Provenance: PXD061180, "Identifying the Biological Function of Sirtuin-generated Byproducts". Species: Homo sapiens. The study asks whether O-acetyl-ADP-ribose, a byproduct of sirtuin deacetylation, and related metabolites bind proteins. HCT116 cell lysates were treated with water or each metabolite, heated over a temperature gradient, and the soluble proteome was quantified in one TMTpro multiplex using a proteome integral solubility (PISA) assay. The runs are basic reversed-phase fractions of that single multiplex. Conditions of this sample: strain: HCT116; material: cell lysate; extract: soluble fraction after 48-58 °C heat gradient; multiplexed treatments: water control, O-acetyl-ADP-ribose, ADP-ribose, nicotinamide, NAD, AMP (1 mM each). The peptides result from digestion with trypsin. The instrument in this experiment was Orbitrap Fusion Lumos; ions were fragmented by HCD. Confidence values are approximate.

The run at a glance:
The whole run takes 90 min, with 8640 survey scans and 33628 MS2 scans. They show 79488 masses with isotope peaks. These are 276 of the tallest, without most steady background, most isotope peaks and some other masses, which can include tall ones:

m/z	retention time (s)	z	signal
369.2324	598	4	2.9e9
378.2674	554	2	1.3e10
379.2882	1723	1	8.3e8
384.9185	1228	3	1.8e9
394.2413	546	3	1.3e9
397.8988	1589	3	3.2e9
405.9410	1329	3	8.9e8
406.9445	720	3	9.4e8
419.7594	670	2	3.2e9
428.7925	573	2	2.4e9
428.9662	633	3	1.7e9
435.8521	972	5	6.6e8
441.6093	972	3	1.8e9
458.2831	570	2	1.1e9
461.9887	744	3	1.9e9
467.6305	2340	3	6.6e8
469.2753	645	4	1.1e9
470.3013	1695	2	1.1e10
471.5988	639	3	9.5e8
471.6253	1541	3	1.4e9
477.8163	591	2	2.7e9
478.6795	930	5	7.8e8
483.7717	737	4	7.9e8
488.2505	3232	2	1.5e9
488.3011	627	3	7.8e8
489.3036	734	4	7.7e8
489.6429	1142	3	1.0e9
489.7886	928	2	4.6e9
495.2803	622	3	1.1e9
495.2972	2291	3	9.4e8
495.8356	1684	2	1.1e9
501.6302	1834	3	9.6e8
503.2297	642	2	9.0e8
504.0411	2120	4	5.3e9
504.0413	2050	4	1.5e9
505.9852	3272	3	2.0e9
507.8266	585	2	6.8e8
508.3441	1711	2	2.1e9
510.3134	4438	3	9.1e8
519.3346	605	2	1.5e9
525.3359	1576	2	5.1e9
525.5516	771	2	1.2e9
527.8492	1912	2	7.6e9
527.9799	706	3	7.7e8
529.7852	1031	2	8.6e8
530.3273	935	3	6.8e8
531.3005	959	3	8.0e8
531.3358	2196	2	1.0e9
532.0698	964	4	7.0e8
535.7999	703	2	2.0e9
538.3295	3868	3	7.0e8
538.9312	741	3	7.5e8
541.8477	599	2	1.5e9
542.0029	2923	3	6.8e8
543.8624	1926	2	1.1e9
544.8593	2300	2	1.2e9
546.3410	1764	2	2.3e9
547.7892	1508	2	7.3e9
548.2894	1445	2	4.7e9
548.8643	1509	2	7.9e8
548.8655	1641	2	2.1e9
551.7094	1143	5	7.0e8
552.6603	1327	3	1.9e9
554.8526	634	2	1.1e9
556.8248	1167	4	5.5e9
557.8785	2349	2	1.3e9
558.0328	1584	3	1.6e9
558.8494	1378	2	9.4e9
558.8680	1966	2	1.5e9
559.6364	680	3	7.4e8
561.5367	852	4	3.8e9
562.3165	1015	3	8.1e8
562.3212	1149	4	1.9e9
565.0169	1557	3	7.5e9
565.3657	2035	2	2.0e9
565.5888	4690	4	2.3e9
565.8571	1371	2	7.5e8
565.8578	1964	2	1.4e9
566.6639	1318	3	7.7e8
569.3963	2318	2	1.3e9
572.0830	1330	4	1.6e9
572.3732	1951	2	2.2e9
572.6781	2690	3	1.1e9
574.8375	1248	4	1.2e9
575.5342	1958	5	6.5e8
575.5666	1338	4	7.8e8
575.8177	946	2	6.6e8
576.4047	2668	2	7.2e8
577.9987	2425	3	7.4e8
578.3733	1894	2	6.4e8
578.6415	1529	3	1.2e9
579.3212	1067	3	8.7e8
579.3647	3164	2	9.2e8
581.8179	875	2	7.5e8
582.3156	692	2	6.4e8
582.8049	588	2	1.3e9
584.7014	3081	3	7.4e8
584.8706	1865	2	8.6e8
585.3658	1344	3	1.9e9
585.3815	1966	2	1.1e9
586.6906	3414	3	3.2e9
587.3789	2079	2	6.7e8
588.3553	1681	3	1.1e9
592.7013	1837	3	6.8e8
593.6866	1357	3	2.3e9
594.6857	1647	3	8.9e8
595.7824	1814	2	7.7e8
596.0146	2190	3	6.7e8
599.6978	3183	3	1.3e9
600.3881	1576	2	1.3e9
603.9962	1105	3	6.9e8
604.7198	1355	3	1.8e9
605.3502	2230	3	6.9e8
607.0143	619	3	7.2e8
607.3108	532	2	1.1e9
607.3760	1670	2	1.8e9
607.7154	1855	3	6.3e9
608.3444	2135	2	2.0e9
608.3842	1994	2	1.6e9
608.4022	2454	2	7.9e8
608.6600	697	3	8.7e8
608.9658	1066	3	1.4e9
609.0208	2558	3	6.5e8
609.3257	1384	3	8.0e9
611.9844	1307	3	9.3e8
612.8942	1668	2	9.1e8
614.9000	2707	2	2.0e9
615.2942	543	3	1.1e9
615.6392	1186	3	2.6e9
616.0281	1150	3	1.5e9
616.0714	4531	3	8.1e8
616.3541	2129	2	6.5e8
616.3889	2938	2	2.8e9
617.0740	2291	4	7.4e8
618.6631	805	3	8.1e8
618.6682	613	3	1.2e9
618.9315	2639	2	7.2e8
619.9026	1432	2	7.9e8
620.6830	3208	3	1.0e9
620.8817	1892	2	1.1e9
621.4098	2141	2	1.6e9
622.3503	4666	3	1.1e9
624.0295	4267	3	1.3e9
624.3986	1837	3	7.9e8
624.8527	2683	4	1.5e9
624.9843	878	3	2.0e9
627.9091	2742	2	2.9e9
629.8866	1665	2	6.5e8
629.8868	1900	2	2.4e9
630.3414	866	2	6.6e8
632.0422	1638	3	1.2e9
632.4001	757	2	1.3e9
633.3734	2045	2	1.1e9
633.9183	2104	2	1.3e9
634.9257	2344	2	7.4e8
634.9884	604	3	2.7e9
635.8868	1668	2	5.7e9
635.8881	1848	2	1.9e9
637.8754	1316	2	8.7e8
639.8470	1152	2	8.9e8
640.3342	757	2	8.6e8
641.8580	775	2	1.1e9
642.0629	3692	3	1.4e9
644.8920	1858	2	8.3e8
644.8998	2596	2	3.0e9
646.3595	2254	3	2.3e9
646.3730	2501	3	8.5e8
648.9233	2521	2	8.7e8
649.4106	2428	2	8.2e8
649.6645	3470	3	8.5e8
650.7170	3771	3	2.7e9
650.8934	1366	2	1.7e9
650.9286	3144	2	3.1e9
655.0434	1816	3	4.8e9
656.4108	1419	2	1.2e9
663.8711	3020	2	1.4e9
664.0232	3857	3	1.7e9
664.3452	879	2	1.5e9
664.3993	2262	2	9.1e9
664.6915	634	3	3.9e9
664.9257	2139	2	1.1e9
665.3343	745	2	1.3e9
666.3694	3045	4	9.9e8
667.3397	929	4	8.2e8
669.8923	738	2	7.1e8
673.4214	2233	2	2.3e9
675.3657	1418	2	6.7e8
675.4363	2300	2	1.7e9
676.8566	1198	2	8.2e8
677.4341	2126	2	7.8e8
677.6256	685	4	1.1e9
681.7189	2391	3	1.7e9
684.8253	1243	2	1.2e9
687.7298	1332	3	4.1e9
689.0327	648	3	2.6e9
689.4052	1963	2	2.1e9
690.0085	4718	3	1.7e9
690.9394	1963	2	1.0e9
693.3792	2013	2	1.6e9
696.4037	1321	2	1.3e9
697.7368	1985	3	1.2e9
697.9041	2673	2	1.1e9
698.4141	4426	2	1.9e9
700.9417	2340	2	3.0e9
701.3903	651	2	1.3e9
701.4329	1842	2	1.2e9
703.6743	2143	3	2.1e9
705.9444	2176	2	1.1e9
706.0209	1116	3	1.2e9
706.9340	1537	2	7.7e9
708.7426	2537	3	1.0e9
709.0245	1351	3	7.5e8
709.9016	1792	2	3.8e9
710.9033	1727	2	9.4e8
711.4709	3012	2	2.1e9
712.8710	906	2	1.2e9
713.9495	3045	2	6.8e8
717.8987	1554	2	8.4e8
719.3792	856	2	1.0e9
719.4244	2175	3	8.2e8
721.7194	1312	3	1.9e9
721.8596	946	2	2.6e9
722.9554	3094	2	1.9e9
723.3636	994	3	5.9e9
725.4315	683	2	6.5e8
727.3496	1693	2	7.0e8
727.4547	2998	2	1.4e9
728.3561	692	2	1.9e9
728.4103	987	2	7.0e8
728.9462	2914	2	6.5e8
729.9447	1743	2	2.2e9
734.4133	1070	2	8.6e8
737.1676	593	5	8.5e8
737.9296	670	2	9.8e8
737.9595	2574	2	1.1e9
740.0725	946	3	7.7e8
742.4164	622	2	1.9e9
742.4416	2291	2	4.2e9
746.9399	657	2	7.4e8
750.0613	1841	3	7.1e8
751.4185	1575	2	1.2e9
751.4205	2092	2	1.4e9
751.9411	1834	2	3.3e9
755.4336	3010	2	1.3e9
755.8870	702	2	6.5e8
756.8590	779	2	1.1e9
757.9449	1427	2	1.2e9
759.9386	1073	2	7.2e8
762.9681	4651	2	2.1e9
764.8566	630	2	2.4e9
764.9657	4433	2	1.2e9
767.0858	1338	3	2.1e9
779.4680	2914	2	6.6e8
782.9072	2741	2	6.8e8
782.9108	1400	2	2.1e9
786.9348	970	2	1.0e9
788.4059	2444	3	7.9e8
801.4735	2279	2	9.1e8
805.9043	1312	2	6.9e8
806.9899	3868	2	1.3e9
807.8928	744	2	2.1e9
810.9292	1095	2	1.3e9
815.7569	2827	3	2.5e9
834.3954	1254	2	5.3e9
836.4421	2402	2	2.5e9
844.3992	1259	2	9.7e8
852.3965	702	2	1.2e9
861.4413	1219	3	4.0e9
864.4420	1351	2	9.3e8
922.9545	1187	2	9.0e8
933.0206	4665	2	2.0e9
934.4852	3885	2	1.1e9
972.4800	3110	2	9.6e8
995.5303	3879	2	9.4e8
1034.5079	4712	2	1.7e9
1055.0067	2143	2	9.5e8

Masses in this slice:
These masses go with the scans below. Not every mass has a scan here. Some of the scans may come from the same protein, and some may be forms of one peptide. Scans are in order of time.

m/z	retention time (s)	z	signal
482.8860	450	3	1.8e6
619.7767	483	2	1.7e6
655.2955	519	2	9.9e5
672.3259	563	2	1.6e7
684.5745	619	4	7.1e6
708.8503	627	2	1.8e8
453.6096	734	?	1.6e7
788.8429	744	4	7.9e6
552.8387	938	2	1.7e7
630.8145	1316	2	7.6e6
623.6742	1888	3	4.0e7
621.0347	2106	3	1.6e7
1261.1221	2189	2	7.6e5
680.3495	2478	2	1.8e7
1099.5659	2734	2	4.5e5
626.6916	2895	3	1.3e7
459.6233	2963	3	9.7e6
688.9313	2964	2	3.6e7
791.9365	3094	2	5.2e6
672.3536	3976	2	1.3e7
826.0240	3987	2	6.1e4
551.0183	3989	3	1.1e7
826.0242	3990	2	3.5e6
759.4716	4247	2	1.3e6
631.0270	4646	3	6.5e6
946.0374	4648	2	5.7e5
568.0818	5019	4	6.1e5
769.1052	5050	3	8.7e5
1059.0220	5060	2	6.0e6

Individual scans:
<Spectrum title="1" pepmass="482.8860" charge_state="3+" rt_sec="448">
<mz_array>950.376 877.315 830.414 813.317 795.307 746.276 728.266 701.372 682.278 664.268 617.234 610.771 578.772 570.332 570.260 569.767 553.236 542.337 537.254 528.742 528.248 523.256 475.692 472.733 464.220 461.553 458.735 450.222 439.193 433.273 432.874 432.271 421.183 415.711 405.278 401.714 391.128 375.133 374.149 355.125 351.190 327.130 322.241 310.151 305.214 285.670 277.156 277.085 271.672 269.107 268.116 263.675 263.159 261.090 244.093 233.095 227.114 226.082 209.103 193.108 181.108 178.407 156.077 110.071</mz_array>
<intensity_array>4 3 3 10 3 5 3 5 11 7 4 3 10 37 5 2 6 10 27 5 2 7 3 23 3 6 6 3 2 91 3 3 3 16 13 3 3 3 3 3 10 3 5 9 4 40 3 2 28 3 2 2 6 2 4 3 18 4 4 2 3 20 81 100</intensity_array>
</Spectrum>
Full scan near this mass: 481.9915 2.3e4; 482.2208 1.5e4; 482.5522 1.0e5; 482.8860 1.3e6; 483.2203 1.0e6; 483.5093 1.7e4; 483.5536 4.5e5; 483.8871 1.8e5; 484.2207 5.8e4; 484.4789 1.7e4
Assigned peaks:
m/z 156.077: y1
m/z 227.114: y2
m/z 374.149: y3
m/z 617.234: y5
m/z 746.276: y6
m/z 877.315: y7
m/z 433.273: b1
m/z 570.332: b2
m/z 285.670: b2++
m/z 701.372: b3
m/z 351.190: b3++
m/z 830.414: b4
m/z 415.711: b4++
m/z 472.733: b5++
m/z 537.254: b6++
m/z 610.771: b7++
m/z 209.103: y2-H2O
m/z 310.151: y3-CH4SO
m/z 439.193: y4-CH4SO
m/z 553.236: y5-CH4SO
m/z 682.278: y6-CH4SO
m/z 728.266: y6-H2O
m/z 813.317: y7-CH4SO
m/z 950.376: y8-CH4SO
m/z 277.156: b2-NH3++
m/z 464.220: b5-NH3++
m/z 528.248: b6-H2O++
m/z 528.742: b6-NH3++
m/z 405.278: a1
m/z 542.337: a2
m/z 461.553: precursor-CH4SO+++
m/z 226.082: int. EN-H2O
m/z 233.095: int. ME-CO
m/z 244.093: int. EN
m/z 261.090: int. ME
m/z 269.107: int. HM
m/z 277.085: int. EM[Oxidation]
m/z 375.133: int. MEN
m/z 391.128: int. NEM[Oxidation]
m/z 110.071: imm H
m/z 305.214: tag ion
What it could be:
  [TMTpro]-QHMENEM[Oxidation]AH (confidence 0.99)

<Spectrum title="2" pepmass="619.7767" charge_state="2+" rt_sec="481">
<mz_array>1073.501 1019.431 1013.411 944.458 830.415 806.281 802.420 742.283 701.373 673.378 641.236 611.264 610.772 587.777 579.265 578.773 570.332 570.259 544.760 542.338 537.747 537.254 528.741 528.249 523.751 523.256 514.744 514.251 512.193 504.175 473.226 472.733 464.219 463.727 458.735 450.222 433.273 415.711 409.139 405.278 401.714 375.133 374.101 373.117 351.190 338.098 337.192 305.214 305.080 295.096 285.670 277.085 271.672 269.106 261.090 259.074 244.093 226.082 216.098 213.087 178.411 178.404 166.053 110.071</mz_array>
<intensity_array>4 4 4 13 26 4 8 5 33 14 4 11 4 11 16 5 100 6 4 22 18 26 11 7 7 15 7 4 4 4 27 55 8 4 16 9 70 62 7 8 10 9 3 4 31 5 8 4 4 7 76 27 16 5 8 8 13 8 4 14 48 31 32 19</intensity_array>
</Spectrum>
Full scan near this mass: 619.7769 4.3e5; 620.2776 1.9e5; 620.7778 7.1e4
Relative to scan 1, the neutral mass is about 208.10 Da lighter. Recurring here: scan 1's b1, b2, b3, b4, b4++, b5++ and b6++. Shifted by that mass: that scan's y3 to 166.053 (y1 here), y5 to 409.139 (y3 here).
Assigned peaks:
m/z 166.053: y1
m/z 295.096: y2
m/z 409.139: y3
m/z 806.281: y6
m/z 433.273: b1
m/z 570.332: b2
m/z 701.373: b3
m/z 830.415: b4
m/z 415.711: b4++
m/z 944.458: b5
m/z 472.733: b5++
m/z 1073.501: b6
m/z 537.254: b6++
m/z 277.085: y2-H2O
m/z 742.283: y6-CH4SO
m/z 463.727: b5-H2O++
m/z 464.219: b5-NH3++
m/z 528.249: b6-H2O++
m/z 528.741: b6-NH3++
m/z 405.278: a1
m/z 542.338: a2
m/z 673.378: a3
m/z 802.420: a4
m/z 587.777: precursor-CH4SO++
m/z 610.772: precursor-H2O++
m/z 611.264: precursor-NH3++
m/z 216.098: int. EN-CO
m/z 226.082: int. EN-H2O
m/z 244.093: int. EN
m/z 261.090: int. ME
m/z 269.106: int. HM
m/z 375.133: int. MEN
m/z 504.175: int. MENE
m/z 512.193: int. HMEN
m/z 110.071: imm H
m/z 305.214: tag ion
What it could be:
  [TMTpro]-QHMENEM[Oxidation] (confidence 0.99)

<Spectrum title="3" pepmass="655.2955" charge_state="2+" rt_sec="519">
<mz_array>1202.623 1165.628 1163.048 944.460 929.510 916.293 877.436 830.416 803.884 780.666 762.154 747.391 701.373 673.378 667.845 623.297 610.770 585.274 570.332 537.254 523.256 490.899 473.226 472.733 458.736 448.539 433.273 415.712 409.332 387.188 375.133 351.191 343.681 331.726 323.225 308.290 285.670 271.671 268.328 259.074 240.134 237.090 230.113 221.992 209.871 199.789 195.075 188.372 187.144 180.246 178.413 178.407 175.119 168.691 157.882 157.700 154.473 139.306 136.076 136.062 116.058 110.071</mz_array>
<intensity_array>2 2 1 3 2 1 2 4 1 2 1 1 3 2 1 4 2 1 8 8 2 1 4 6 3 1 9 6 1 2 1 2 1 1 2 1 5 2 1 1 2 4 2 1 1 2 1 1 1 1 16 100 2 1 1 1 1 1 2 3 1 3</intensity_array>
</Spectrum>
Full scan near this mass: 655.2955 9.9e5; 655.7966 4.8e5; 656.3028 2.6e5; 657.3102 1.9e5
Relative to scan 2, the neutral mass is about 71.04 Da heavier. Recurring here: scan 2's b1, b2, b3, b4, b4++, b5, b5++ and b6++. Shifted by that mass: that scan's y1 to 237.090 (y2 here).
Assigned peaks:
m/z 237.090: y2
m/z 433.273: b1
m/z 570.332: b2
m/z 701.373: b3
m/z 830.416: b4
m/z 415.712: b4++
m/z 944.460: b5
m/z 472.733: b5++
m/z 537.254: b6++
m/z 610.770: b7++
m/z 673.378: a3
m/z 623.297: precursor-CH4SO++
m/z 375.133: int. MEN
m/z 110.071: imm H
What it could be:
  [TMTpro]-QHMENEM[Oxidation]A (confidence 0.99)

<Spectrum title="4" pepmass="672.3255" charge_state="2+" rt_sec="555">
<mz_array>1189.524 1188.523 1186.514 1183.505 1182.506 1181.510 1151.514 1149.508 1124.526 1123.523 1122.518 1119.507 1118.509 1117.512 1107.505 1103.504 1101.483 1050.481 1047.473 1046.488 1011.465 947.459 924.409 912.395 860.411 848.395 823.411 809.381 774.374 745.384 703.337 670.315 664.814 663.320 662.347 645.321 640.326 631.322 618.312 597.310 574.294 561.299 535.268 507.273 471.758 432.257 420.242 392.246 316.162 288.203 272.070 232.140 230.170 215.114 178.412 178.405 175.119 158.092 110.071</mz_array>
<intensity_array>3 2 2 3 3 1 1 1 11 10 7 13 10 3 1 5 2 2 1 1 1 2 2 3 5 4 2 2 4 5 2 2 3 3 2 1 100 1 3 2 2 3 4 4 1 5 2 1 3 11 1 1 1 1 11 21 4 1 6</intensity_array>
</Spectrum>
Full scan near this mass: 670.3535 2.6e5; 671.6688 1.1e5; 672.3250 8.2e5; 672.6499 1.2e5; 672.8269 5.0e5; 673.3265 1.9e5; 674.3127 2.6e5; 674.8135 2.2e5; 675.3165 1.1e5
Assigned peaks:
m/z 175.119: y1
m/z 232.140: y2
m/z 432.257: y4
m/z 561.299: y5
m/z 662.347: y6
m/z 809.381: y7
m/z 924.409: y8
m/z 420.242: b1
m/z 535.268: b2
m/z 912.395: b5
m/z 1011.465: b6
m/z 158.092: y1-NH3
m/z 215.114: y2-NH3
m/z 316.162: y3-NH3
m/z 645.321: y6-NH3
m/z 745.384: y7-CH4SO
m/z 860.411: y8-CH4SO
m/z 848.395: b5-CH4SO
m/z 947.459: b6-CH4SO
m/z 1151.514: b8-H2O
m/z 392.246: a1
m/z 507.273: a2
m/z 640.326: precursor-CH4SO++
m/z 663.320: precursor-H2O++
What it could be:
  [TMTpro]-DDM[Oxidation]TEVTGR (confidence 0.90)

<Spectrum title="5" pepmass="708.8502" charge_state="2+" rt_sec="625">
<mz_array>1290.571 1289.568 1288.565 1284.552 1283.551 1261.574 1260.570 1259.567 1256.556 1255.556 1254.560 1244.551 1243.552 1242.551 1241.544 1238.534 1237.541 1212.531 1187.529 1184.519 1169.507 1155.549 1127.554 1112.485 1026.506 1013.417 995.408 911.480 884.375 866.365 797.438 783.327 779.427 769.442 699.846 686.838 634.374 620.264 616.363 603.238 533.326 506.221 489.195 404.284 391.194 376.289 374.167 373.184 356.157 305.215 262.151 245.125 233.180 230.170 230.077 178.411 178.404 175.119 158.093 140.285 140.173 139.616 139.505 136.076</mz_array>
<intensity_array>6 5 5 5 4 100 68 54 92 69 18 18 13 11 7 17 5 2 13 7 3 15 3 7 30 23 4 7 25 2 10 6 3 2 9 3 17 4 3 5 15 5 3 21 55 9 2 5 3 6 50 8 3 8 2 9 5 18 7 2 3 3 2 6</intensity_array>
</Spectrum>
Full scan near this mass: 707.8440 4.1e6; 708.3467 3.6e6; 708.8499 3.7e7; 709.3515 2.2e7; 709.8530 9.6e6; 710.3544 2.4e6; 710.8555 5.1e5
Assigned peaks:
m/z 175.119: y1
m/z 262.151: y2
m/z 391.194: y3
m/z 506.221: y4
m/z 620.264: y5
m/z 783.327: y6
m/z 884.375: y7
m/z 1013.417: y8
m/z 404.284: b1
m/z 533.326: b2
m/z 634.374: b3
m/z 797.438: b4
m/z 911.480: b5
m/z 1026.506: b6
m/z 1155.549: b7
m/z 158.093: y1-NH3
m/z 245.125: y2-NH3
m/z 373.184: y3-H2O
m/z 374.167: y3-NH3
m/z 489.195: y4-NH3
m/z 603.238: y5-NH3
m/z 866.365: y7-H2O
m/z 995.408: y8-H2O
m/z 616.363: b3-H2O
m/z 779.427: b4-H2O
m/z 376.289: a1
m/z 769.442: a4
m/z 1127.554: a7
m/z 699.846: precursor-H2O++
m/z 136.076: imm Y
m/z 305.215: tag ion
What it could be:
  [TMTpro]-VETYNDESR (confidence 0.99)

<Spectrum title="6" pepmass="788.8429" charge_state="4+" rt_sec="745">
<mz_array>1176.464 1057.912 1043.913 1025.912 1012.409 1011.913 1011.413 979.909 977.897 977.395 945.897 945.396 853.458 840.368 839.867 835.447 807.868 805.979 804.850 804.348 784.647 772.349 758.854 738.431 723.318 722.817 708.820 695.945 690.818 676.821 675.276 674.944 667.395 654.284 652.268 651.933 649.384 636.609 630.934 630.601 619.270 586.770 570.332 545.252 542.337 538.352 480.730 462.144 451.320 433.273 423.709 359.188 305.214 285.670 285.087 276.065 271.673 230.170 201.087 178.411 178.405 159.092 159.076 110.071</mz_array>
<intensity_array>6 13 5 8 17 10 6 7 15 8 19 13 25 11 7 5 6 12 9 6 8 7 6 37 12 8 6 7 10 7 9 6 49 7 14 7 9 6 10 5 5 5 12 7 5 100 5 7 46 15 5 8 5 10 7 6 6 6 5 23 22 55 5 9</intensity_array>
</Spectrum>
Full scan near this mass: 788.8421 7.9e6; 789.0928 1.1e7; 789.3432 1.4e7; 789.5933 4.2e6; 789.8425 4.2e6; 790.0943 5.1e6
Relative to scan 1, this peptide measures about 1705.71 Da heavier. The peaks in common include scan 1's b1, b2 and b2++.
Assigned peaks:
m/z 451.320: y1
m/z 538.352: y2
m/z 667.395: y3
m/z 738.431: y4
m/z 853.458: y5
m/z 433.273: b1
m/z 570.332: b2
m/z 285.670: b2++
m/z 359.188: b3++
m/z 423.709: b4++
m/z 480.730: b5++
m/z 545.252: b6++
m/z 654.284: b8++
m/z 722.817: b9++
m/z 804.348: b10++
m/z 839.867: b11++
m/z 977.395: b13++
m/z 651.933: b13+++
m/z 649.384: y3-H2O
m/z 835.447: y5-H2O
m/z 542.337: a2
m/z 201.087: int. AE
m/z 276.065: int. C[Carbamidomethyl]D
m/z 462.144: int. DC[Carbamidomethyl]W
m/z 110.071: imm H
m/z 159.092: imm W
m/z 305.214: tag ion
m/z 652.268: b13+++ isotope
m/z 723.318: b9++ isotope
m/z 804.850: b10++ isotope
m/z 840.368: b11++ isotope
m/z 977.897: b13++ isotope
What it could be:
  [TMTpro]-QHM[Oxidation]ENEM[Oxidation]AHYAC[Carbamidomethyl]DC[Carbamidomethyl]WDAESK[TMTpro] (confidence 0.99)

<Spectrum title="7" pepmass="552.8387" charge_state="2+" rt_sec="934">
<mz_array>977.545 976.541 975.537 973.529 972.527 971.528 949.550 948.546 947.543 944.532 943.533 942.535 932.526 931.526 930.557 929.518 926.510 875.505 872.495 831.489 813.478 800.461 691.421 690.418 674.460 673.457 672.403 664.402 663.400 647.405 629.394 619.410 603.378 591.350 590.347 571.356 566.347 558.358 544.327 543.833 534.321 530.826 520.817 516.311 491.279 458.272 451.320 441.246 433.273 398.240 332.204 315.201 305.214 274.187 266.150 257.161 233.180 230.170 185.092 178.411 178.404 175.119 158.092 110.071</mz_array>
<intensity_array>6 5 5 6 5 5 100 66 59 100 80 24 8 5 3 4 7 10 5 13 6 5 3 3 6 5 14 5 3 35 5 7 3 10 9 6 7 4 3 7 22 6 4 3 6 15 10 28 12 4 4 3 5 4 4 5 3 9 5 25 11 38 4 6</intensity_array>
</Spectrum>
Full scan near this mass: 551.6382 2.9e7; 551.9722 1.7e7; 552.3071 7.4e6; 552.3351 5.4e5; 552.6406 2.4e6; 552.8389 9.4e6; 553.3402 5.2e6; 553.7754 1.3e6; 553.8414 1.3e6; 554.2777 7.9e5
Assigned peaks:
m/z 175.119: y1
m/z 274.187: y2
m/z 458.272: y4
m/z 571.356: y5
m/z 672.403: y6
m/z 433.273: b1
m/z 534.321: b2
m/z 647.405: b3
m/z 831.489: b5
m/z 930.557: b6
m/z 158.092: y1-NH3
m/z 257.161: y2-NH3
m/z 441.246: y4-NH3
m/z 516.311: b2-H2O
m/z 629.394: b3-H2O
m/z 813.478: b5-H2O
m/z 619.410: a3
m/z 543.833: precursor-H2O++
m/z 544.327: precursor-NH3++
m/z 305.214: tag ion
What it could be:
  [TMTpro]-QTLPSVR (confidence 0.98)

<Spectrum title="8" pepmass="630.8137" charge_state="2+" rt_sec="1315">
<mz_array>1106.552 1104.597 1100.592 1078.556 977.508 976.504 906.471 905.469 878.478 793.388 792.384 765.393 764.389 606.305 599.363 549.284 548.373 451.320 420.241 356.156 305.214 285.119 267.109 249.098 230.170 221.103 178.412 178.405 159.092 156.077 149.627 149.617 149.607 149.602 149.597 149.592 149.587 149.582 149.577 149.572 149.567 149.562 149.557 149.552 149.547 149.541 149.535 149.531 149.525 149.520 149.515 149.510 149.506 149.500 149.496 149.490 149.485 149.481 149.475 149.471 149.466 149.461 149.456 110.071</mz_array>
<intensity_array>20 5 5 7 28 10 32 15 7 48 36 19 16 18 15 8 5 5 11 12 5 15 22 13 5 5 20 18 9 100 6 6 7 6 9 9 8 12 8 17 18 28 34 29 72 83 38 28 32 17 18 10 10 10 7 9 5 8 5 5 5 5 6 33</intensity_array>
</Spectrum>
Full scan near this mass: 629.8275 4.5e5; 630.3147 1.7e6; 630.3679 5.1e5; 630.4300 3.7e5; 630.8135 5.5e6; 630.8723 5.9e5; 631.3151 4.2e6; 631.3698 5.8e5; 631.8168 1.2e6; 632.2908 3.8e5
Assigned peaks:
m/z 156.077: y1
m/z 285.119: y2
m/z 356.156: y3
m/z 420.241: b1
m/z 549.284: b2
m/z 606.305: b3
m/z 792.384: b4
m/z 905.469: b5
m/z 976.504: b6
m/z 267.109: y2-H2O
m/z 764.389: a4
m/z 110.071: imm H
m/z 159.092: imm W
m/z 305.214: tag ion
What it could be:
  [TMTpro]-DEGWLAEH (confidence 0.99)

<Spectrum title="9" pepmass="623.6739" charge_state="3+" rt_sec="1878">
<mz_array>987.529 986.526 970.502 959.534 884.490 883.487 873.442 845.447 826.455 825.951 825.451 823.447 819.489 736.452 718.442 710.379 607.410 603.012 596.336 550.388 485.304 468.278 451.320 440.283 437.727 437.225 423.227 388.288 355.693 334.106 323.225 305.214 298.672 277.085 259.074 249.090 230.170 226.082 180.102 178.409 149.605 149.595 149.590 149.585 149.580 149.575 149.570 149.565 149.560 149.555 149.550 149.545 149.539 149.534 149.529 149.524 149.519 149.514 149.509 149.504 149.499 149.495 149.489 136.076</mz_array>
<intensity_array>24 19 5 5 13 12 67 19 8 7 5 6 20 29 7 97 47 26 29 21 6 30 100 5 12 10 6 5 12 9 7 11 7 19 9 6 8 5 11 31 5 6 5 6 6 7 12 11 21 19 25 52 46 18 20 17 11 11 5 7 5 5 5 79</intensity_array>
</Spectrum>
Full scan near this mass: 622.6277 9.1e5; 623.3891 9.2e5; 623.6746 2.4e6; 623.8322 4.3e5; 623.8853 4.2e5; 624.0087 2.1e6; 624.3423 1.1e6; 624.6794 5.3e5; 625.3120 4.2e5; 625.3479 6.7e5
Assigned peaks:
m/z 451.320: y1
m/z 550.388: y2
m/z 607.410: y3
m/z 736.452: y4
m/z 883.487: y5
m/z 468.278: b1
m/z 596.336: b2
m/z 710.379: b3
m/z 873.442: b4
m/z 986.526: b5
m/z 718.442: y4-H2O
m/z 819.489: y5-CH4SO
m/z 440.283: a1
m/z 845.447: a4
m/z 249.090: int. M[Oxidation]E-CO
m/z 259.074: int. M[Oxidation]E-H2O
m/z 277.085: int. M[Oxidation]E
m/z 334.106: int. M[Oxidation]EG
m/z 136.076: imm Y
m/z 305.214: tag ion
m/z 884.490: y5 isotope
What it could be:
  [TMTpro]-YQNYIM[Oxidation]EGVK[TMTpro] (confidence 0.99)

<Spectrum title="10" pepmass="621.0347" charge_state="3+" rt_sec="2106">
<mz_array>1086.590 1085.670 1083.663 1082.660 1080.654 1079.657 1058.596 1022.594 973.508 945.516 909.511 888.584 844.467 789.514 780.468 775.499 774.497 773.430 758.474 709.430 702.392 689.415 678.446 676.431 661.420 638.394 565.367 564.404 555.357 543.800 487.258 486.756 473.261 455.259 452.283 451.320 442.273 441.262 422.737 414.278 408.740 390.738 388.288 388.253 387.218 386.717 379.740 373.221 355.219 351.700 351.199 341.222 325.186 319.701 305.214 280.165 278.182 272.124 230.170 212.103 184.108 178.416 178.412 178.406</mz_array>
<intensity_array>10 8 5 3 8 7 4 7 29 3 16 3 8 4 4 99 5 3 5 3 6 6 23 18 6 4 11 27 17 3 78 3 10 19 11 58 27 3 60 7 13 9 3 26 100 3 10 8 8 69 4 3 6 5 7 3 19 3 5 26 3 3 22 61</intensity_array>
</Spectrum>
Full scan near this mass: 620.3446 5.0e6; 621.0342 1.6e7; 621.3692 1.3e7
Assigned peaks:
m/z 451.320: y1
m/z 564.404: y2
m/z 678.446: y3
m/z 775.499: y4
m/z 388.253: y4++
m/z 888.584: y5
m/z 442.273: b1
m/z 555.357: b2
m/z 278.182: b2++
m/z 702.392: b3
m/z 351.700: b3++
m/z 773.430: b4
m/z 387.218: b4++
m/z 844.467: b5
m/z 422.737: b5++
m/z 973.508: b6
m/z 487.258: b6++
m/z 1086.590: b7
m/z 543.800: b7++
m/z 661.420: y3-NH3
m/z 758.474: y4-NH3
m/z 379.740: y4-NH3++
m/z 638.394: b3-CH4SO
m/z 709.430: b4-CH4SO
m/z 780.468: b5-CH4SO
m/z 909.511: b6-CH4SO
m/z 1022.594: b7-CH4SO
m/z 414.278: a1
m/z 945.516: a6
m/z 1058.596: a7
m/z 184.108: int. PN-CO
m/z 212.103: int. PN
m/z 272.124: int. AAE
m/z 325.186: int. IPN
m/z 305.214: tag ion
What it could be:
  [TMTpro]-HLM[Oxidation]AAEIPNIK[TMTpro] (confidence 0.99)

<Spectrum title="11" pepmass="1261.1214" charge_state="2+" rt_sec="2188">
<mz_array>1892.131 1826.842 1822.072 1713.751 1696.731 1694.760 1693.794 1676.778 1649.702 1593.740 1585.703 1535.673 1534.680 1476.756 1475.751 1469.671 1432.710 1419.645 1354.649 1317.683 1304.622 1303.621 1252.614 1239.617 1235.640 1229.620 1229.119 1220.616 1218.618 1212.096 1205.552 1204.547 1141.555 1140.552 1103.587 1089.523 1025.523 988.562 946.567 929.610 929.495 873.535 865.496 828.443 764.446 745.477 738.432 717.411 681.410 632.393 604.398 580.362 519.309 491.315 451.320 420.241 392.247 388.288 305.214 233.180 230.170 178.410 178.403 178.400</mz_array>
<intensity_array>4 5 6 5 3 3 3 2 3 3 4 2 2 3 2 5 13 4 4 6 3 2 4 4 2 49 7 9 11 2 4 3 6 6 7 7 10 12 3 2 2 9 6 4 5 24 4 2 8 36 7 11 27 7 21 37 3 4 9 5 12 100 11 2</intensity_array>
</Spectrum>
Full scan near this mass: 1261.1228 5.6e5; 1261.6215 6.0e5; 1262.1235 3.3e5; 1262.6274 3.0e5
Assigned peaks:
m/z 451.320: y1
m/z 580.362: y2
m/z 681.410: y3
m/z 828.443: y4
m/z 929.495: y5
m/z 1089.523: y6
m/z 1204.547: y7
m/z 1303.621: y8
m/z 420.241: b1
m/z 519.309: b2
m/z 632.393: b3
m/z 745.477: b4
m/z 873.535: b5
m/z 988.562: b6
m/z 1103.587: b7
m/z 1218.618: b8
m/z 1317.683: b9
m/z 1432.710: b10
m/z 1693.794: b12
m/z 764.446: y4-CH4SO
m/z 865.496: y5-CH4SO
m/z 1025.523: y6-CH4SO
m/z 1140.552: y7-CH4SO
m/z 1239.617: y8-CH4SO
m/z 1354.649: y9-CH4SO
m/z 1469.671: y10-CH4SO
m/z 392.247: a1
m/z 491.315: a2
m/z 604.398: a3
m/z 1229.119: precursor-CH4SO++
m/z 1252.614: precursor-NH3++
m/z 305.214: tag ion
m/z 1141.555: y7-CH4SO isotope
m/z 1205.552: y7 isotope
m/z 1304.622: y8 isotope
What it could be:
  [TMTpro]-DVILQDDDVDC[Carbamidomethyl]TM[Oxidation]TEK[TMTpro] (confidence 0.99)

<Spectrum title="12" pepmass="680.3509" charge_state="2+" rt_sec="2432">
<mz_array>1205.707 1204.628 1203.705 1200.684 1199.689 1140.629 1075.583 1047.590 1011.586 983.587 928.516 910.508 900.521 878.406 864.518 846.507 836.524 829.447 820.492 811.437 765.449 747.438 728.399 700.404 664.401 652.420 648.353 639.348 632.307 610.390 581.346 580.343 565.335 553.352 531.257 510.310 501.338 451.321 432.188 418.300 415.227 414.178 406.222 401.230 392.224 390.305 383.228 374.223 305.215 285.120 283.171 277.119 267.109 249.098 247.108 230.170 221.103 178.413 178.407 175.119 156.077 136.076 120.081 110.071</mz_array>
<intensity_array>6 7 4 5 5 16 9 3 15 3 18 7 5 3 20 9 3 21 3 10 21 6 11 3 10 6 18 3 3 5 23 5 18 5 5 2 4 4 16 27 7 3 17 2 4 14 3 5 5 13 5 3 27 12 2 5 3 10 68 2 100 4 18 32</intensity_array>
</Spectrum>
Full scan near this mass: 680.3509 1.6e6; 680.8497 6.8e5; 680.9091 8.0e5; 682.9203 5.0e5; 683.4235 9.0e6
Assigned peaks:
m/z 156.077: y1
m/z 285.120: y2
m/z 432.188: y3
m/z 531.257: y4
m/z 632.307: y5
m/z 418.300: b1
m/z 565.335: b2
m/z 728.399: b3
m/z 829.447: b4
m/z 928.516: b5
m/z 1075.583: b6
m/z 1204.628: b7
m/z 267.109: y2-H2O
m/z 414.178: y3-H2O
m/z 878.406: y7-CH4SO
m/z 501.338: b2-CH4SO
m/z 664.401: b3-CH4SO
m/z 765.449: b4-CH4SO
m/z 811.437: b4-H2O
m/z 864.518: b5-CH4SO
m/z 910.508: b5-H2O
m/z 1011.586: b6-CH4SO
m/z 1140.629: b7-CH4SO
m/z 390.305: a1
m/z 700.404: a3
m/z 900.521: a5
m/z 1047.590: a6
m/z 648.353: precursor-CH4SO++
m/z 277.119: int. FE
m/z 110.071: imm H
m/z 120.081: imm F
m/z 136.076: imm Y
m/z 305.215: tag ion
What it could be:
  [TMTpro]-IM[Oxidation]YTVFEH (confidence 0.99)

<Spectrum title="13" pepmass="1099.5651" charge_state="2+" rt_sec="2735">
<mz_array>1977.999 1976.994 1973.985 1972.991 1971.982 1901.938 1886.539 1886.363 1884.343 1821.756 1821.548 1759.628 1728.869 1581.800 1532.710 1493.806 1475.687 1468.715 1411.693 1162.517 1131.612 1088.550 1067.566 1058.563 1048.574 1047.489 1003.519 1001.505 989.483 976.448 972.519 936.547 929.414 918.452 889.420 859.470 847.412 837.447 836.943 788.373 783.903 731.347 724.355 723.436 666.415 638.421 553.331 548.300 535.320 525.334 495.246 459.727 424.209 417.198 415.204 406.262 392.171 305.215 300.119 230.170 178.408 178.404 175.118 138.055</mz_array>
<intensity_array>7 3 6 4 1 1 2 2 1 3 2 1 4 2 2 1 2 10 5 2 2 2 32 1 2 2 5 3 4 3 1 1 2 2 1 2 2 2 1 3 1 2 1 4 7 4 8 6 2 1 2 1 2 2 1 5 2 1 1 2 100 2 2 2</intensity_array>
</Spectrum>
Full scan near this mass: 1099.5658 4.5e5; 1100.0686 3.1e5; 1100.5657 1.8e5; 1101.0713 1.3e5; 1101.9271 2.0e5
Assigned peaks:
m/z 417.198: y4
m/z 1003.519: y9
m/z 1475.687: y14
m/z 1532.710: y15
m/z 406.262: b1
m/z 553.331: b2
m/z 666.415: b3
m/z 723.436: b4
m/z 1048.574: b8
m/z 1411.693: y14-CH4SO
m/z 1468.715: y15-CH4SO
m/z 1581.800: y16-CH4SO
m/z 1728.869: y17-CH4SO
m/z 535.320: b2-H2O
m/z 1131.612: b9-CH4SO
m/z 525.334: a2
m/z 638.421: a3
m/z 1067.566: precursor-CH4SO++
m/z 305.215: tag ion
What it could be:
  [TMTpro]-TFIGPGGNM[Oxidation]PGYLRPETA (confidence 0.85)
  something unlisted (confidence 0.15)

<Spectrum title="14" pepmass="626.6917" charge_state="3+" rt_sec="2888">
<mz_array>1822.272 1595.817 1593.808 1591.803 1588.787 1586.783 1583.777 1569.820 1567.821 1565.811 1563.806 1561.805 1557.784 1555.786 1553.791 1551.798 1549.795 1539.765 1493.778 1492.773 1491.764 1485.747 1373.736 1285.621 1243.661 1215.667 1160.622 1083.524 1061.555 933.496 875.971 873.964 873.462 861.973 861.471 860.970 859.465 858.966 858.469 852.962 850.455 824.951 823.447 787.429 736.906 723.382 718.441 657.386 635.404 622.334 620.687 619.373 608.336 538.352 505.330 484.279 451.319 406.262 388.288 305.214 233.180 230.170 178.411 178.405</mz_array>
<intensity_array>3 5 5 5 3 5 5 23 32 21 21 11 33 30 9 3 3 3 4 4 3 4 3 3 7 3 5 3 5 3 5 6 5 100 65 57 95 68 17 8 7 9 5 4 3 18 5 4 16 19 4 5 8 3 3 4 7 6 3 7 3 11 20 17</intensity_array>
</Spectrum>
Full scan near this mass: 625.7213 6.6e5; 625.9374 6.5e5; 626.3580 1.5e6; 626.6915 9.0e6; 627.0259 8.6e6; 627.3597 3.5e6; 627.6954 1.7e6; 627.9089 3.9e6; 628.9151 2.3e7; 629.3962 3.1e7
Assigned peaks:
m/z 451.319: y1
m/z 538.352: y2
m/z 635.404: y3
m/z 933.496: y5
m/z 1061.555: y6
m/z 1160.622: y7
m/z 1373.736: y9
m/z 736.906: y10++
m/z 406.262: b1
m/z 505.330: b2
m/z 619.373: b3
m/z 718.441: b4
m/z 1243.661: b8
m/z 1215.667: a8
m/z 620.687: precursor-H2O+++
m/z 305.214: tag ion
What it could be:
  [TMTpro]-TVNVVQFEPSK[TMTpro] plus a sodium ion in place of a proton (+21.982 Da), site not determined (confidence 0.40)
  something unlisted (confidence 0.60)

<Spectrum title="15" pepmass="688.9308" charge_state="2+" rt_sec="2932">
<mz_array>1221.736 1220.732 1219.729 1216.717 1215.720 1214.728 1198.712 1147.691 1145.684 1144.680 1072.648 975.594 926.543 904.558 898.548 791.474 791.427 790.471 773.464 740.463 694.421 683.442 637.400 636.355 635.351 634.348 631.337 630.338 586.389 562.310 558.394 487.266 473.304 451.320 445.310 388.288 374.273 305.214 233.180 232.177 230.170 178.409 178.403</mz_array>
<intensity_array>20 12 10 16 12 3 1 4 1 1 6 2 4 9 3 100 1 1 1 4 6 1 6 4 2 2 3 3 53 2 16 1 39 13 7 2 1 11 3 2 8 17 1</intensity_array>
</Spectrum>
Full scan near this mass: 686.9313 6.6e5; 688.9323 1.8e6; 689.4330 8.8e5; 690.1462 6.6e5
Assigned peaks:
m/z 451.320: y1
m/z 637.400: y2
m/z 694.421: y3
m/z 791.474: y4
m/z 904.558: y5
m/z 975.594: y6
m/z 473.304: b2
m/z 586.389: b3
m/z 683.442: b4
m/z 740.463: b5
m/z 926.543: b6
m/z 773.464: y4-H2O
m/z 374.273: a1
m/z 445.310: a2
m/z 558.394: a3
m/z 898.548: a6
m/z 305.214: tag ion
What it could be:
  [TMTpro]-PALPGWK[TMTpro] (confidence 0.99)

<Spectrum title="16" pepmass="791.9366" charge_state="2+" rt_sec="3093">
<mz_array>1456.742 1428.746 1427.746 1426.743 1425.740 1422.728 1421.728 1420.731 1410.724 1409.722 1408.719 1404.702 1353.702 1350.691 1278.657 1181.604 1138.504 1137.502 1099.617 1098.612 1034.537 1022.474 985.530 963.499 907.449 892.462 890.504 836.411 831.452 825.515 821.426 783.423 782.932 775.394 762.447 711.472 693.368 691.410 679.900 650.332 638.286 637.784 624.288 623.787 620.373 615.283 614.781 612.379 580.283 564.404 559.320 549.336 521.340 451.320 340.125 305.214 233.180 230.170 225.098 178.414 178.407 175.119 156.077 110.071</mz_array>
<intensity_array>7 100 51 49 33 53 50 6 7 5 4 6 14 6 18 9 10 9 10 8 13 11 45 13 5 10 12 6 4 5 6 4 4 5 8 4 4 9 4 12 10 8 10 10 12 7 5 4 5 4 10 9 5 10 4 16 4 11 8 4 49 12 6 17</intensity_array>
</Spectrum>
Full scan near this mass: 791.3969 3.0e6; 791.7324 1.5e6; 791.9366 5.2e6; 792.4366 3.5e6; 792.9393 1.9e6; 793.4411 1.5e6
Assigned peaks:
m/z 175.119: y1
m/z 580.283: y5
m/z 693.368: y6
m/z 821.426: y7
m/z 892.462: y8
m/z 963.499: y9
m/z 1034.537: y10
m/z 1181.604: y11
m/z 549.336: b2
m/z 620.373: b3
m/z 691.410: b4
m/z 762.447: b5
m/z 890.504: b6
m/z 521.340: a2
m/z 782.932: precursor-H2O++
m/z 783.423: precursor-NH3++
m/z 305.214: tag ion
What it could be:
  [TMTpro]-PFAAAQIGNSFR (confidence 0.99)

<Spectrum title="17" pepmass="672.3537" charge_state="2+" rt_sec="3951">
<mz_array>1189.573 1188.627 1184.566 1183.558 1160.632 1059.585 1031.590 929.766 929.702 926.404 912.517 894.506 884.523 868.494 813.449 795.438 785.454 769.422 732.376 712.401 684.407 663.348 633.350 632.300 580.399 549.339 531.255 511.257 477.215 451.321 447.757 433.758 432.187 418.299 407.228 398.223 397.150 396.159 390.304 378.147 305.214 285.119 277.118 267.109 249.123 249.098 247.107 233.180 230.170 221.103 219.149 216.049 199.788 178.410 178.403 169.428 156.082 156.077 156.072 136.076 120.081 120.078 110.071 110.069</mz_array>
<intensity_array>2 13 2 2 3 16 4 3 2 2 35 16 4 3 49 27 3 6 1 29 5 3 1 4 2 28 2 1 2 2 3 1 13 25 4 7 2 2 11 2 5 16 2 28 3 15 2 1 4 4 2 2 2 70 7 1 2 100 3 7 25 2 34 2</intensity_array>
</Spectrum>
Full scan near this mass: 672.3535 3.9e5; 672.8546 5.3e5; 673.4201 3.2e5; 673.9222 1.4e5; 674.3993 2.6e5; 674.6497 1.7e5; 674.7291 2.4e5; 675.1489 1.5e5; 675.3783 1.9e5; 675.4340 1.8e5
Compared with scan 12, the neutral mass is about 15.99 Da lighter. Shared peaks include scan 12's b1, y1, y2, y3, y4 and y5. Shifted by that mass: that scan's b2 to 549.339, b3 to 712.401, b4 to 813.449, b5 to 912.517, b6 to 1059.585.
Assigned peaks:
m/z 156.077: y1
m/z 285.119: y2
m/z 432.187: y3
m/z 531.255: y4
m/z 632.300: y5
m/z 926.404: y7
m/z 418.299: b1
m/z 549.339: b2
m/z 712.401: b3
m/z 813.449: b4
m/z 912.517: b5
m/z 1059.585: b6
m/z 1188.627: b7
m/z 267.109: y2-H2O
m/z 795.438: b4-H2O
m/z 894.506: b5-H2O
m/z 390.304: a1
m/z 684.407: a3
m/z 785.454: a4
m/z 884.523: a5
m/z 1031.590: a6
m/z 1160.632: a7
m/z 663.348: precursor-H2O++
m/z 249.123: int. FE-CO
m/z 277.118: int. FE
m/z 378.147: int. MYT-H2O
m/z 396.159: int. MYT
m/z 511.257: int. YTVF
m/z 110.071: imm H
m/z 120.081: imm F
m/z 136.076: imm Y
m/z 305.214: tag ion
What it could be:
  [TMTpro]-IMYTVFEH (confidence 0.99)

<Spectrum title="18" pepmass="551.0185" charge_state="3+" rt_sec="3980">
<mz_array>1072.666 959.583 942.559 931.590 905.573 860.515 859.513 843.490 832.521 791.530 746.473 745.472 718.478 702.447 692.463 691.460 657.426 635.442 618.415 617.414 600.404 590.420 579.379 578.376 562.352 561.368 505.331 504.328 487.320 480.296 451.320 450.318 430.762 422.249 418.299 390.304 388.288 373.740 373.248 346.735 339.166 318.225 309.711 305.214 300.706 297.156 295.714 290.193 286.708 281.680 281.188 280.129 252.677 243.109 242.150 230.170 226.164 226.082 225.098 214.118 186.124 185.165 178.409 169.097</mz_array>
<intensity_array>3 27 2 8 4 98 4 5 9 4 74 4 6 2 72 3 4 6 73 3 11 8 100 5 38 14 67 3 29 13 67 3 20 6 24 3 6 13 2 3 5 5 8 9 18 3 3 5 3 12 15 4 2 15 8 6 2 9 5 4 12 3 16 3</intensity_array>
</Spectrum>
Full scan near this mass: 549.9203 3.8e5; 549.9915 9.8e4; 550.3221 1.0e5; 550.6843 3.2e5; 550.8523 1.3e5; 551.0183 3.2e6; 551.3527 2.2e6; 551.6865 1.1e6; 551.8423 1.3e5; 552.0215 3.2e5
Assigned peaks:
m/z 451.320: y1
m/z 226.164: y1++
m/z 579.379: y2
m/z 290.193: y2++
m/z 692.463: y3
m/z 346.735: y3++
m/z 791.530: y4
m/z 905.573: y5
m/z 418.299: b1
m/z 505.331: b2
m/z 618.415: b3
m/z 746.473: b4
m/z 860.515: b5
m/z 959.583: b6
m/z 1072.666: b7
m/z 561.368: y2-H2O
m/z 562.352: y2-NH3
m/z 281.680: y2-NH3++
m/z 487.320: b2-H2O
m/z 600.404: b3-H2O
m/z 843.490: b5-NH3
m/z 942.559: b6-NH3
m/z 390.304: a1
m/z 590.420: a3
m/z 718.478: a4
m/z 832.521: a5
m/z 931.590: a6
m/z 186.124: int. NV-CO
m/z 214.118: int. NV
m/z 242.150: int. LQ
m/z 243.109: int. QN
m/z 305.214: tag ion
What it could be:
  [TMTpro]-LSLQNVIQK[TMTpro] (confidence 0.99)

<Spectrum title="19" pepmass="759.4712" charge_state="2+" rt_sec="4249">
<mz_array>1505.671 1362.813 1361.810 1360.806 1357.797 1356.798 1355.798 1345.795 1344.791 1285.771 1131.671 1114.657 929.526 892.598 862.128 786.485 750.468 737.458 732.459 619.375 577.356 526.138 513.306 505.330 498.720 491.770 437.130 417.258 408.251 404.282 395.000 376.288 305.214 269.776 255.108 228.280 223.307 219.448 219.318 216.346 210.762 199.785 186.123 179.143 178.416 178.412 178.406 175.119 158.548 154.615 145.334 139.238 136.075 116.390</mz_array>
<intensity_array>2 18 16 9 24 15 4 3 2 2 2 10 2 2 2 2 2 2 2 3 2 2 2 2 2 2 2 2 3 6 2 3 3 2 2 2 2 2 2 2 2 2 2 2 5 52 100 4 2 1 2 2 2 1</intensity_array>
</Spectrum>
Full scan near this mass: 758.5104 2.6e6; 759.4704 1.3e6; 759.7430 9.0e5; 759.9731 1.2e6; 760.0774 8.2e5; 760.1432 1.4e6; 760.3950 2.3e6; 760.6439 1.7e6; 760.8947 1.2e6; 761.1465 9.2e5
Assigned peaks:
m/z 175.119: y1
m/z 786.485: y7
m/z 1114.657: y10
m/z 404.282: b1
m/z 505.330: b2
m/z 619.375: b3
m/z 732.459: b4
m/z 1131.671: b8
m/z 376.288: a1
m/z 750.468: precursor-H2O++
m/z 305.214: tag ion
What it could be:
  [TMTpro]-VTNITLANVIR (confidence 0.80)
  something unlisted (confidence 0.20)

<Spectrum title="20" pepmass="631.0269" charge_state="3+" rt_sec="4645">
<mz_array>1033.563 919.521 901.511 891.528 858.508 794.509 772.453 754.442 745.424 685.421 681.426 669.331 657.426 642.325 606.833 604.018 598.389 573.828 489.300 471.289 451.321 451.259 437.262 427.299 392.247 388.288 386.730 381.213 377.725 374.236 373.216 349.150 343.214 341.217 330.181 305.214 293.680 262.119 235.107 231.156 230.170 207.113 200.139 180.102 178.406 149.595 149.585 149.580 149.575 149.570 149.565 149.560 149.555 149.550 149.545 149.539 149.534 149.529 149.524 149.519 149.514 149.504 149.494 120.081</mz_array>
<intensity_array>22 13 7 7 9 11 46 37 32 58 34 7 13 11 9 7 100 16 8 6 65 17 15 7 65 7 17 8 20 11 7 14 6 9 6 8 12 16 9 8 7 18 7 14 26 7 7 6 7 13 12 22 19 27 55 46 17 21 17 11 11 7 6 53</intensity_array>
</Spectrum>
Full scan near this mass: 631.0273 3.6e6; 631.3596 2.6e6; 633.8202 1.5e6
Assigned peaks:
m/z 451.321: y1
m/z 598.389: y2
m/z 745.424: y3
m/z 373.216: y3++
m/z 858.508: y4
m/z 392.247: b1
m/z 489.300: b2
m/z 685.421: b4
m/z 772.453: b5
m/z 919.521: b6
m/z 1033.563: b7
m/z 681.426: y3-CH4SO
m/z 341.217: y3-CH4SO++
m/z 794.509: y4-CH4SO
m/z 471.289: b2-H2O
m/z 754.442: b5-H2O
m/z 901.511: b6-H2O
m/z 657.426: a4
m/z 891.528: a6
m/z 207.113: int. SF-CO
m/z 235.107: int. SF
m/z 262.119: int. FN
m/z 349.150: int. SFN
m/z 381.213: int. PPVS
m/z 642.325: int. PPVSFN
m/z 120.081: imm F
m/z 305.214: tag ion
What it could be:
  [TMTpro]-SPPVSFNLM[Oxidation]FK[TMTpro] (confidence 0.99)

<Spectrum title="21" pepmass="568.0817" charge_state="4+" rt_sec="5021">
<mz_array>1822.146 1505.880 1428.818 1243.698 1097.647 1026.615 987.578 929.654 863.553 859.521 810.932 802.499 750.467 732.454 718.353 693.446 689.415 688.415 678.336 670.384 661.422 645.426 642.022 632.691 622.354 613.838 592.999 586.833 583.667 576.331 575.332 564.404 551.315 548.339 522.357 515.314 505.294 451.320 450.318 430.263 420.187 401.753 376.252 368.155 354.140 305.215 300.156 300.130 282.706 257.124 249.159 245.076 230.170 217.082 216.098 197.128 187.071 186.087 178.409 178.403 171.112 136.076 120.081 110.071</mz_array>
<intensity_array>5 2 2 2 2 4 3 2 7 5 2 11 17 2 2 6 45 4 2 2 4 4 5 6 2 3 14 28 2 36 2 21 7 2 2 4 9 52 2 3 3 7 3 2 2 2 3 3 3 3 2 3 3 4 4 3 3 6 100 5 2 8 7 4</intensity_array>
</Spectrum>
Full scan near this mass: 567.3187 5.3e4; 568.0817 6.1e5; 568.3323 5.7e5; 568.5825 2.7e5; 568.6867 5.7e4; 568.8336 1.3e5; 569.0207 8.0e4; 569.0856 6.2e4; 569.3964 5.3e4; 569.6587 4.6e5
Assigned peaks:
m/z 451.320: y1
m/z 564.404: y2
m/z 282.706: y2++
m/z 693.446: y3
m/z 750.467: y4
m/z 863.553: y5
m/z 1026.615: y6
m/z 1097.647: y7
m/z 376.252: b1
m/z 505.294: b2
m/z 576.331: b3
m/z 689.415: b4
m/z 802.499: b5
m/z 859.521: b6
m/z 987.578: b7
m/z 1243.698: b10
m/z 732.454: y4-H2O
m/z 548.339: a3
m/z 661.422: a4
m/z 171.112: int. LG
m/z 186.087: int. GQ
m/z 187.071: int. GE
m/z 257.124: int. NAA
m/z 300.130: int. GQN
m/z 300.156: int. LGE
m/z 420.187: int. NAAY
m/z 136.076: imm Y
m/z 305.215: tag ion
What it could be:
  [TMTpro]-AEAILGQNAAYLGELK[TMTpro] (confidence 0.99)

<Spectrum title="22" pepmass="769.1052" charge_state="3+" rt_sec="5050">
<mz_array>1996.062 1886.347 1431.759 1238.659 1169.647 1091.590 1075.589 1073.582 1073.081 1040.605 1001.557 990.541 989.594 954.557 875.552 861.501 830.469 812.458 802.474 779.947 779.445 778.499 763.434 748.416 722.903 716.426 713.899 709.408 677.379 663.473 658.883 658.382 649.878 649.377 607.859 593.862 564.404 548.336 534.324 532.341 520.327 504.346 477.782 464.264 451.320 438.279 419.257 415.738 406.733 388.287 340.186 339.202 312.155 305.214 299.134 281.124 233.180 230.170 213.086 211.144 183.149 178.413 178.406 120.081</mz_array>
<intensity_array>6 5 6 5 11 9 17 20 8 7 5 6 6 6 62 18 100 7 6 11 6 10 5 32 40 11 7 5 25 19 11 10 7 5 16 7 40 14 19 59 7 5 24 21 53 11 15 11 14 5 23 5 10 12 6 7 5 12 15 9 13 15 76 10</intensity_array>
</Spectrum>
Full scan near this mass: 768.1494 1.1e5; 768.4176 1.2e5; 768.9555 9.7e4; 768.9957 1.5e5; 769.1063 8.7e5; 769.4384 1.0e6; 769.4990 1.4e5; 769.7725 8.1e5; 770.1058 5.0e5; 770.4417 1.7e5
Assigned peaks:
m/z 451.320: y1
m/z 564.404: y2
m/z 663.473: y3
m/z 778.499: y4
m/z 875.552: y5
m/z 438.279: y5++
m/z 989.594: y6
m/z 419.257: b1
m/z 532.341: b2
m/z 716.426: b4
m/z 830.469: b5
m/z 1040.605: b7
m/z 1169.647: b8
m/z 812.458: b5-H2O
m/z 504.346: a2
m/z 802.474: a5
m/z 763.434: precursor-NH3+++
m/z 183.149: int. LP-CO
m/z 211.144: int. LP
m/z 213.086: int. PD
m/z 281.124: int. PSN-H2O
m/z 299.134: int. PSN
m/z 312.155: int. PDV
m/z 340.186: int. PLE
m/z 120.081: imm F
m/z 305.214: tag ion
What it could be:
  [TMTpro]-NLPSNPLEFNPDVLK[TMTpro] (confidence 0.99)

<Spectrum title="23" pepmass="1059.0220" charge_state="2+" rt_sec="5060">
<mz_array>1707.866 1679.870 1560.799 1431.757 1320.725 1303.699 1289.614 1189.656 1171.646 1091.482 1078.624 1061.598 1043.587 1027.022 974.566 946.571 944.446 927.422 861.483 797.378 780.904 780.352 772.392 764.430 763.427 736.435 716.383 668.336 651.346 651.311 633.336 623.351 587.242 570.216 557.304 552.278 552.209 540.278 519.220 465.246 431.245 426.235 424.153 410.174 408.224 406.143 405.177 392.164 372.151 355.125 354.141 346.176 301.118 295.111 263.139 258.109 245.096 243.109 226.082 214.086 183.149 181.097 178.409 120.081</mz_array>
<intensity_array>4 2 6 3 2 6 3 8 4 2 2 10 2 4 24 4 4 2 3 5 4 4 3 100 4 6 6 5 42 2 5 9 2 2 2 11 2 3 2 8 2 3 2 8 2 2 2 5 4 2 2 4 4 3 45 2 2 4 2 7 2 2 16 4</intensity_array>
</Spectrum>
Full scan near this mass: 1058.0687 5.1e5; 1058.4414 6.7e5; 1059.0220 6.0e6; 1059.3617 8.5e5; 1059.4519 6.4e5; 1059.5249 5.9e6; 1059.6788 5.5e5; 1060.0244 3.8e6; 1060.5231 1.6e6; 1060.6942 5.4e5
Assigned peaks:
m/z 263.139: y2
m/z 410.174: y3
m/z 465.246: b1
m/z 552.278: b2
m/z 651.346: b3
m/z 764.430: b4
m/z 861.483: b5
m/z 974.566: b6
m/z 1061.598: b7
m/z 1189.656: b8
m/z 1303.699: b9
m/z 1431.757: b10
m/z 1560.799: b11
m/z 1707.866: b12
m/z 346.176: y3-CH4SO
m/z 392.164: y3-H2O
m/z 1289.614: y11-CH4SO
m/z 633.336: b3-H2O
m/z 1043.587: b7-H2O
m/z 1171.646: b8-H2O
m/z 623.351: a3
m/z 736.435: a4
m/z 946.571: a6
m/z 1679.870: a12
m/z 1027.022: precursor-CH4SO++
m/z 243.109: int. QN
m/z 245.096: int. M[Oxidation]P
m/z 258.109: int. QE
m/z 295.111: int. FM[Oxidation]
m/z 354.141: int. NQE-H2O
m/z 372.151: int. NQE
m/z 405.177: int. QEF
m/z 406.143: int. EFM[Oxidation]-H2O
m/z 424.153: int. EFM[Oxidation]
m/z 426.235: int. PLSQ
m/z 519.220: int. NQEF
m/z 540.278: int. PLSQN
m/z 552.209: int. QEFM[Oxidation]
m/z 668.336: int. PLSQNQ
m/z 120.081: imm F
What it could be:
  [TMTpro]-C[Carbamidomethyl]SVLPLSQNQEFM[Oxidation]PF (confidence 0.99)

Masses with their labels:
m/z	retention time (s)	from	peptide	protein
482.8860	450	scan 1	[TMTpro]-QHMENEM[Oxidation]AH	GARS1
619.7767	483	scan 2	[TMTpro]-QHMENEM[Oxidation]	GARS1
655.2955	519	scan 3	[TMTpro]-QHMENEM[Oxidation]A	GARS1
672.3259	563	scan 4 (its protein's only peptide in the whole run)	[TMTpro]-DDM[Oxidation]TEVTGR	AGO1 (rests on one peptide)
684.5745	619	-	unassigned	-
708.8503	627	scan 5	[TMTpro]-VETYNDESR	RPA1
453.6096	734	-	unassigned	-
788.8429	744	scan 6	[TMTpro]-QHM[Oxidation]ENEM[Oxidation]AHYAC[Carbamidomethyl]DC[Carbamidomethyl]WDAESK[TMTpro]	GARS1
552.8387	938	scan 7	[TMTpro]-QTLPSVR	WASF2
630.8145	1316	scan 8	[TMTpro]-DEGWLAEH	PCK2
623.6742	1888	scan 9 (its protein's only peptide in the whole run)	[TMTpro]-YQNYIM[Oxidation]EGVK[TMTpro]	RNF114 (rests on one peptide)
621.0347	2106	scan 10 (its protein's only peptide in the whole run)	[TMTpro]-HLM[Oxidation]AAEIPNIK[TMTpro]	CPSF3 (rests on one peptide)
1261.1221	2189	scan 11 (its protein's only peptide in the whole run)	[TMTpro]-DVILQDDDVDC[Carbamidomethyl]TM[Oxidation]TEK[TMTpro]	PRKCE (rests on one peptide)
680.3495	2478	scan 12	[TMTpro]-IM[Oxidation]YTVFEH	GARS1
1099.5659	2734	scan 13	[TMTpro]-TFIGPGGNM[Oxidation]PGYLRPETA	GARS1
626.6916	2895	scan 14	[TMTpro]-TVNVVQFEPSK[TMTpro] + a sodium ion in place of a proton (+21.982 Da) (site open) (only a guess)	GARS1, if the peptide is right
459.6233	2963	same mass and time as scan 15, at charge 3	[TMTpro]-PALPGWK[TMTpro]	PCK2
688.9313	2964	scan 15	[TMTpro]-PALPGWK[TMTpro]	PCK2
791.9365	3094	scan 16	[TMTpro]-PFAAAQIGNSFR	GARS1
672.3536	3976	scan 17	[TMTpro]-IMYTVFEH	GARS1
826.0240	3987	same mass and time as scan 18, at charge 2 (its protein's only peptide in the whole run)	[TMTpro]-LSLQNVIQK[TMTpro]	ARMC1 (rests on one peptide)
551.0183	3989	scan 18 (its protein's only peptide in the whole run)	[TMTpro]-LSLQNVIQK[TMTpro]	ARMC1 (rests on one peptide)
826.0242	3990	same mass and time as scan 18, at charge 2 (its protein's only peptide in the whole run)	[TMTpro]-LSLQNVIQK[TMTpro]	ARMC1 (rests on one peptide)
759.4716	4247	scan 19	[TMTpro]-VTNITLANVIR (uncertain)	WASF2, if the peptide is right
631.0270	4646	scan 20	[TMTpro]-SPPVSFNLM[Oxidation]FK[TMTpro]	GARS1
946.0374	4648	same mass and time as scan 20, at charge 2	[TMTpro]-SPPVSFNLM[Oxidation]FK[TMTpro]	GARS1
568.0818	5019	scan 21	[TMTpro]-AEAILGQNAAYLGELK[TMTpro]	RPA1
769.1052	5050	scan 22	[TMTpro]-NLPSNPLEFNPDVLK[TMTpro]	ESYT2
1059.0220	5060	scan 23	[TMTpro]-C[Carbamidomethyl]SVLPLSQNQEFM[Oxidation]PF	GARS1

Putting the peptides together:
- Scans 1, 2, 3, 6, 12, 13, 16, 17, 20 and 23: 9 peptides of Glycine--tRNA ligase (GARS1, P41250). These scans cover residues 273-301, 320-331, 431-450, 584-591 and 616-630 of its 739 residues. Scan 14 may belong here too.
- Scans 5 and 21: 2 peptides of Replication protein A 70 kDa DNA-binding subunit (RPA1, P27694). These scans cover residues 536-551 and 578-586 of its 616 residues.
- Scans 8 and 15: 2 peptides of Phosphoenolpyruvate carboxykinase [GTP], mitochondrial (PCK2, Q16822). These scans cover residues 275-282 and 316-322 of its 640 residues.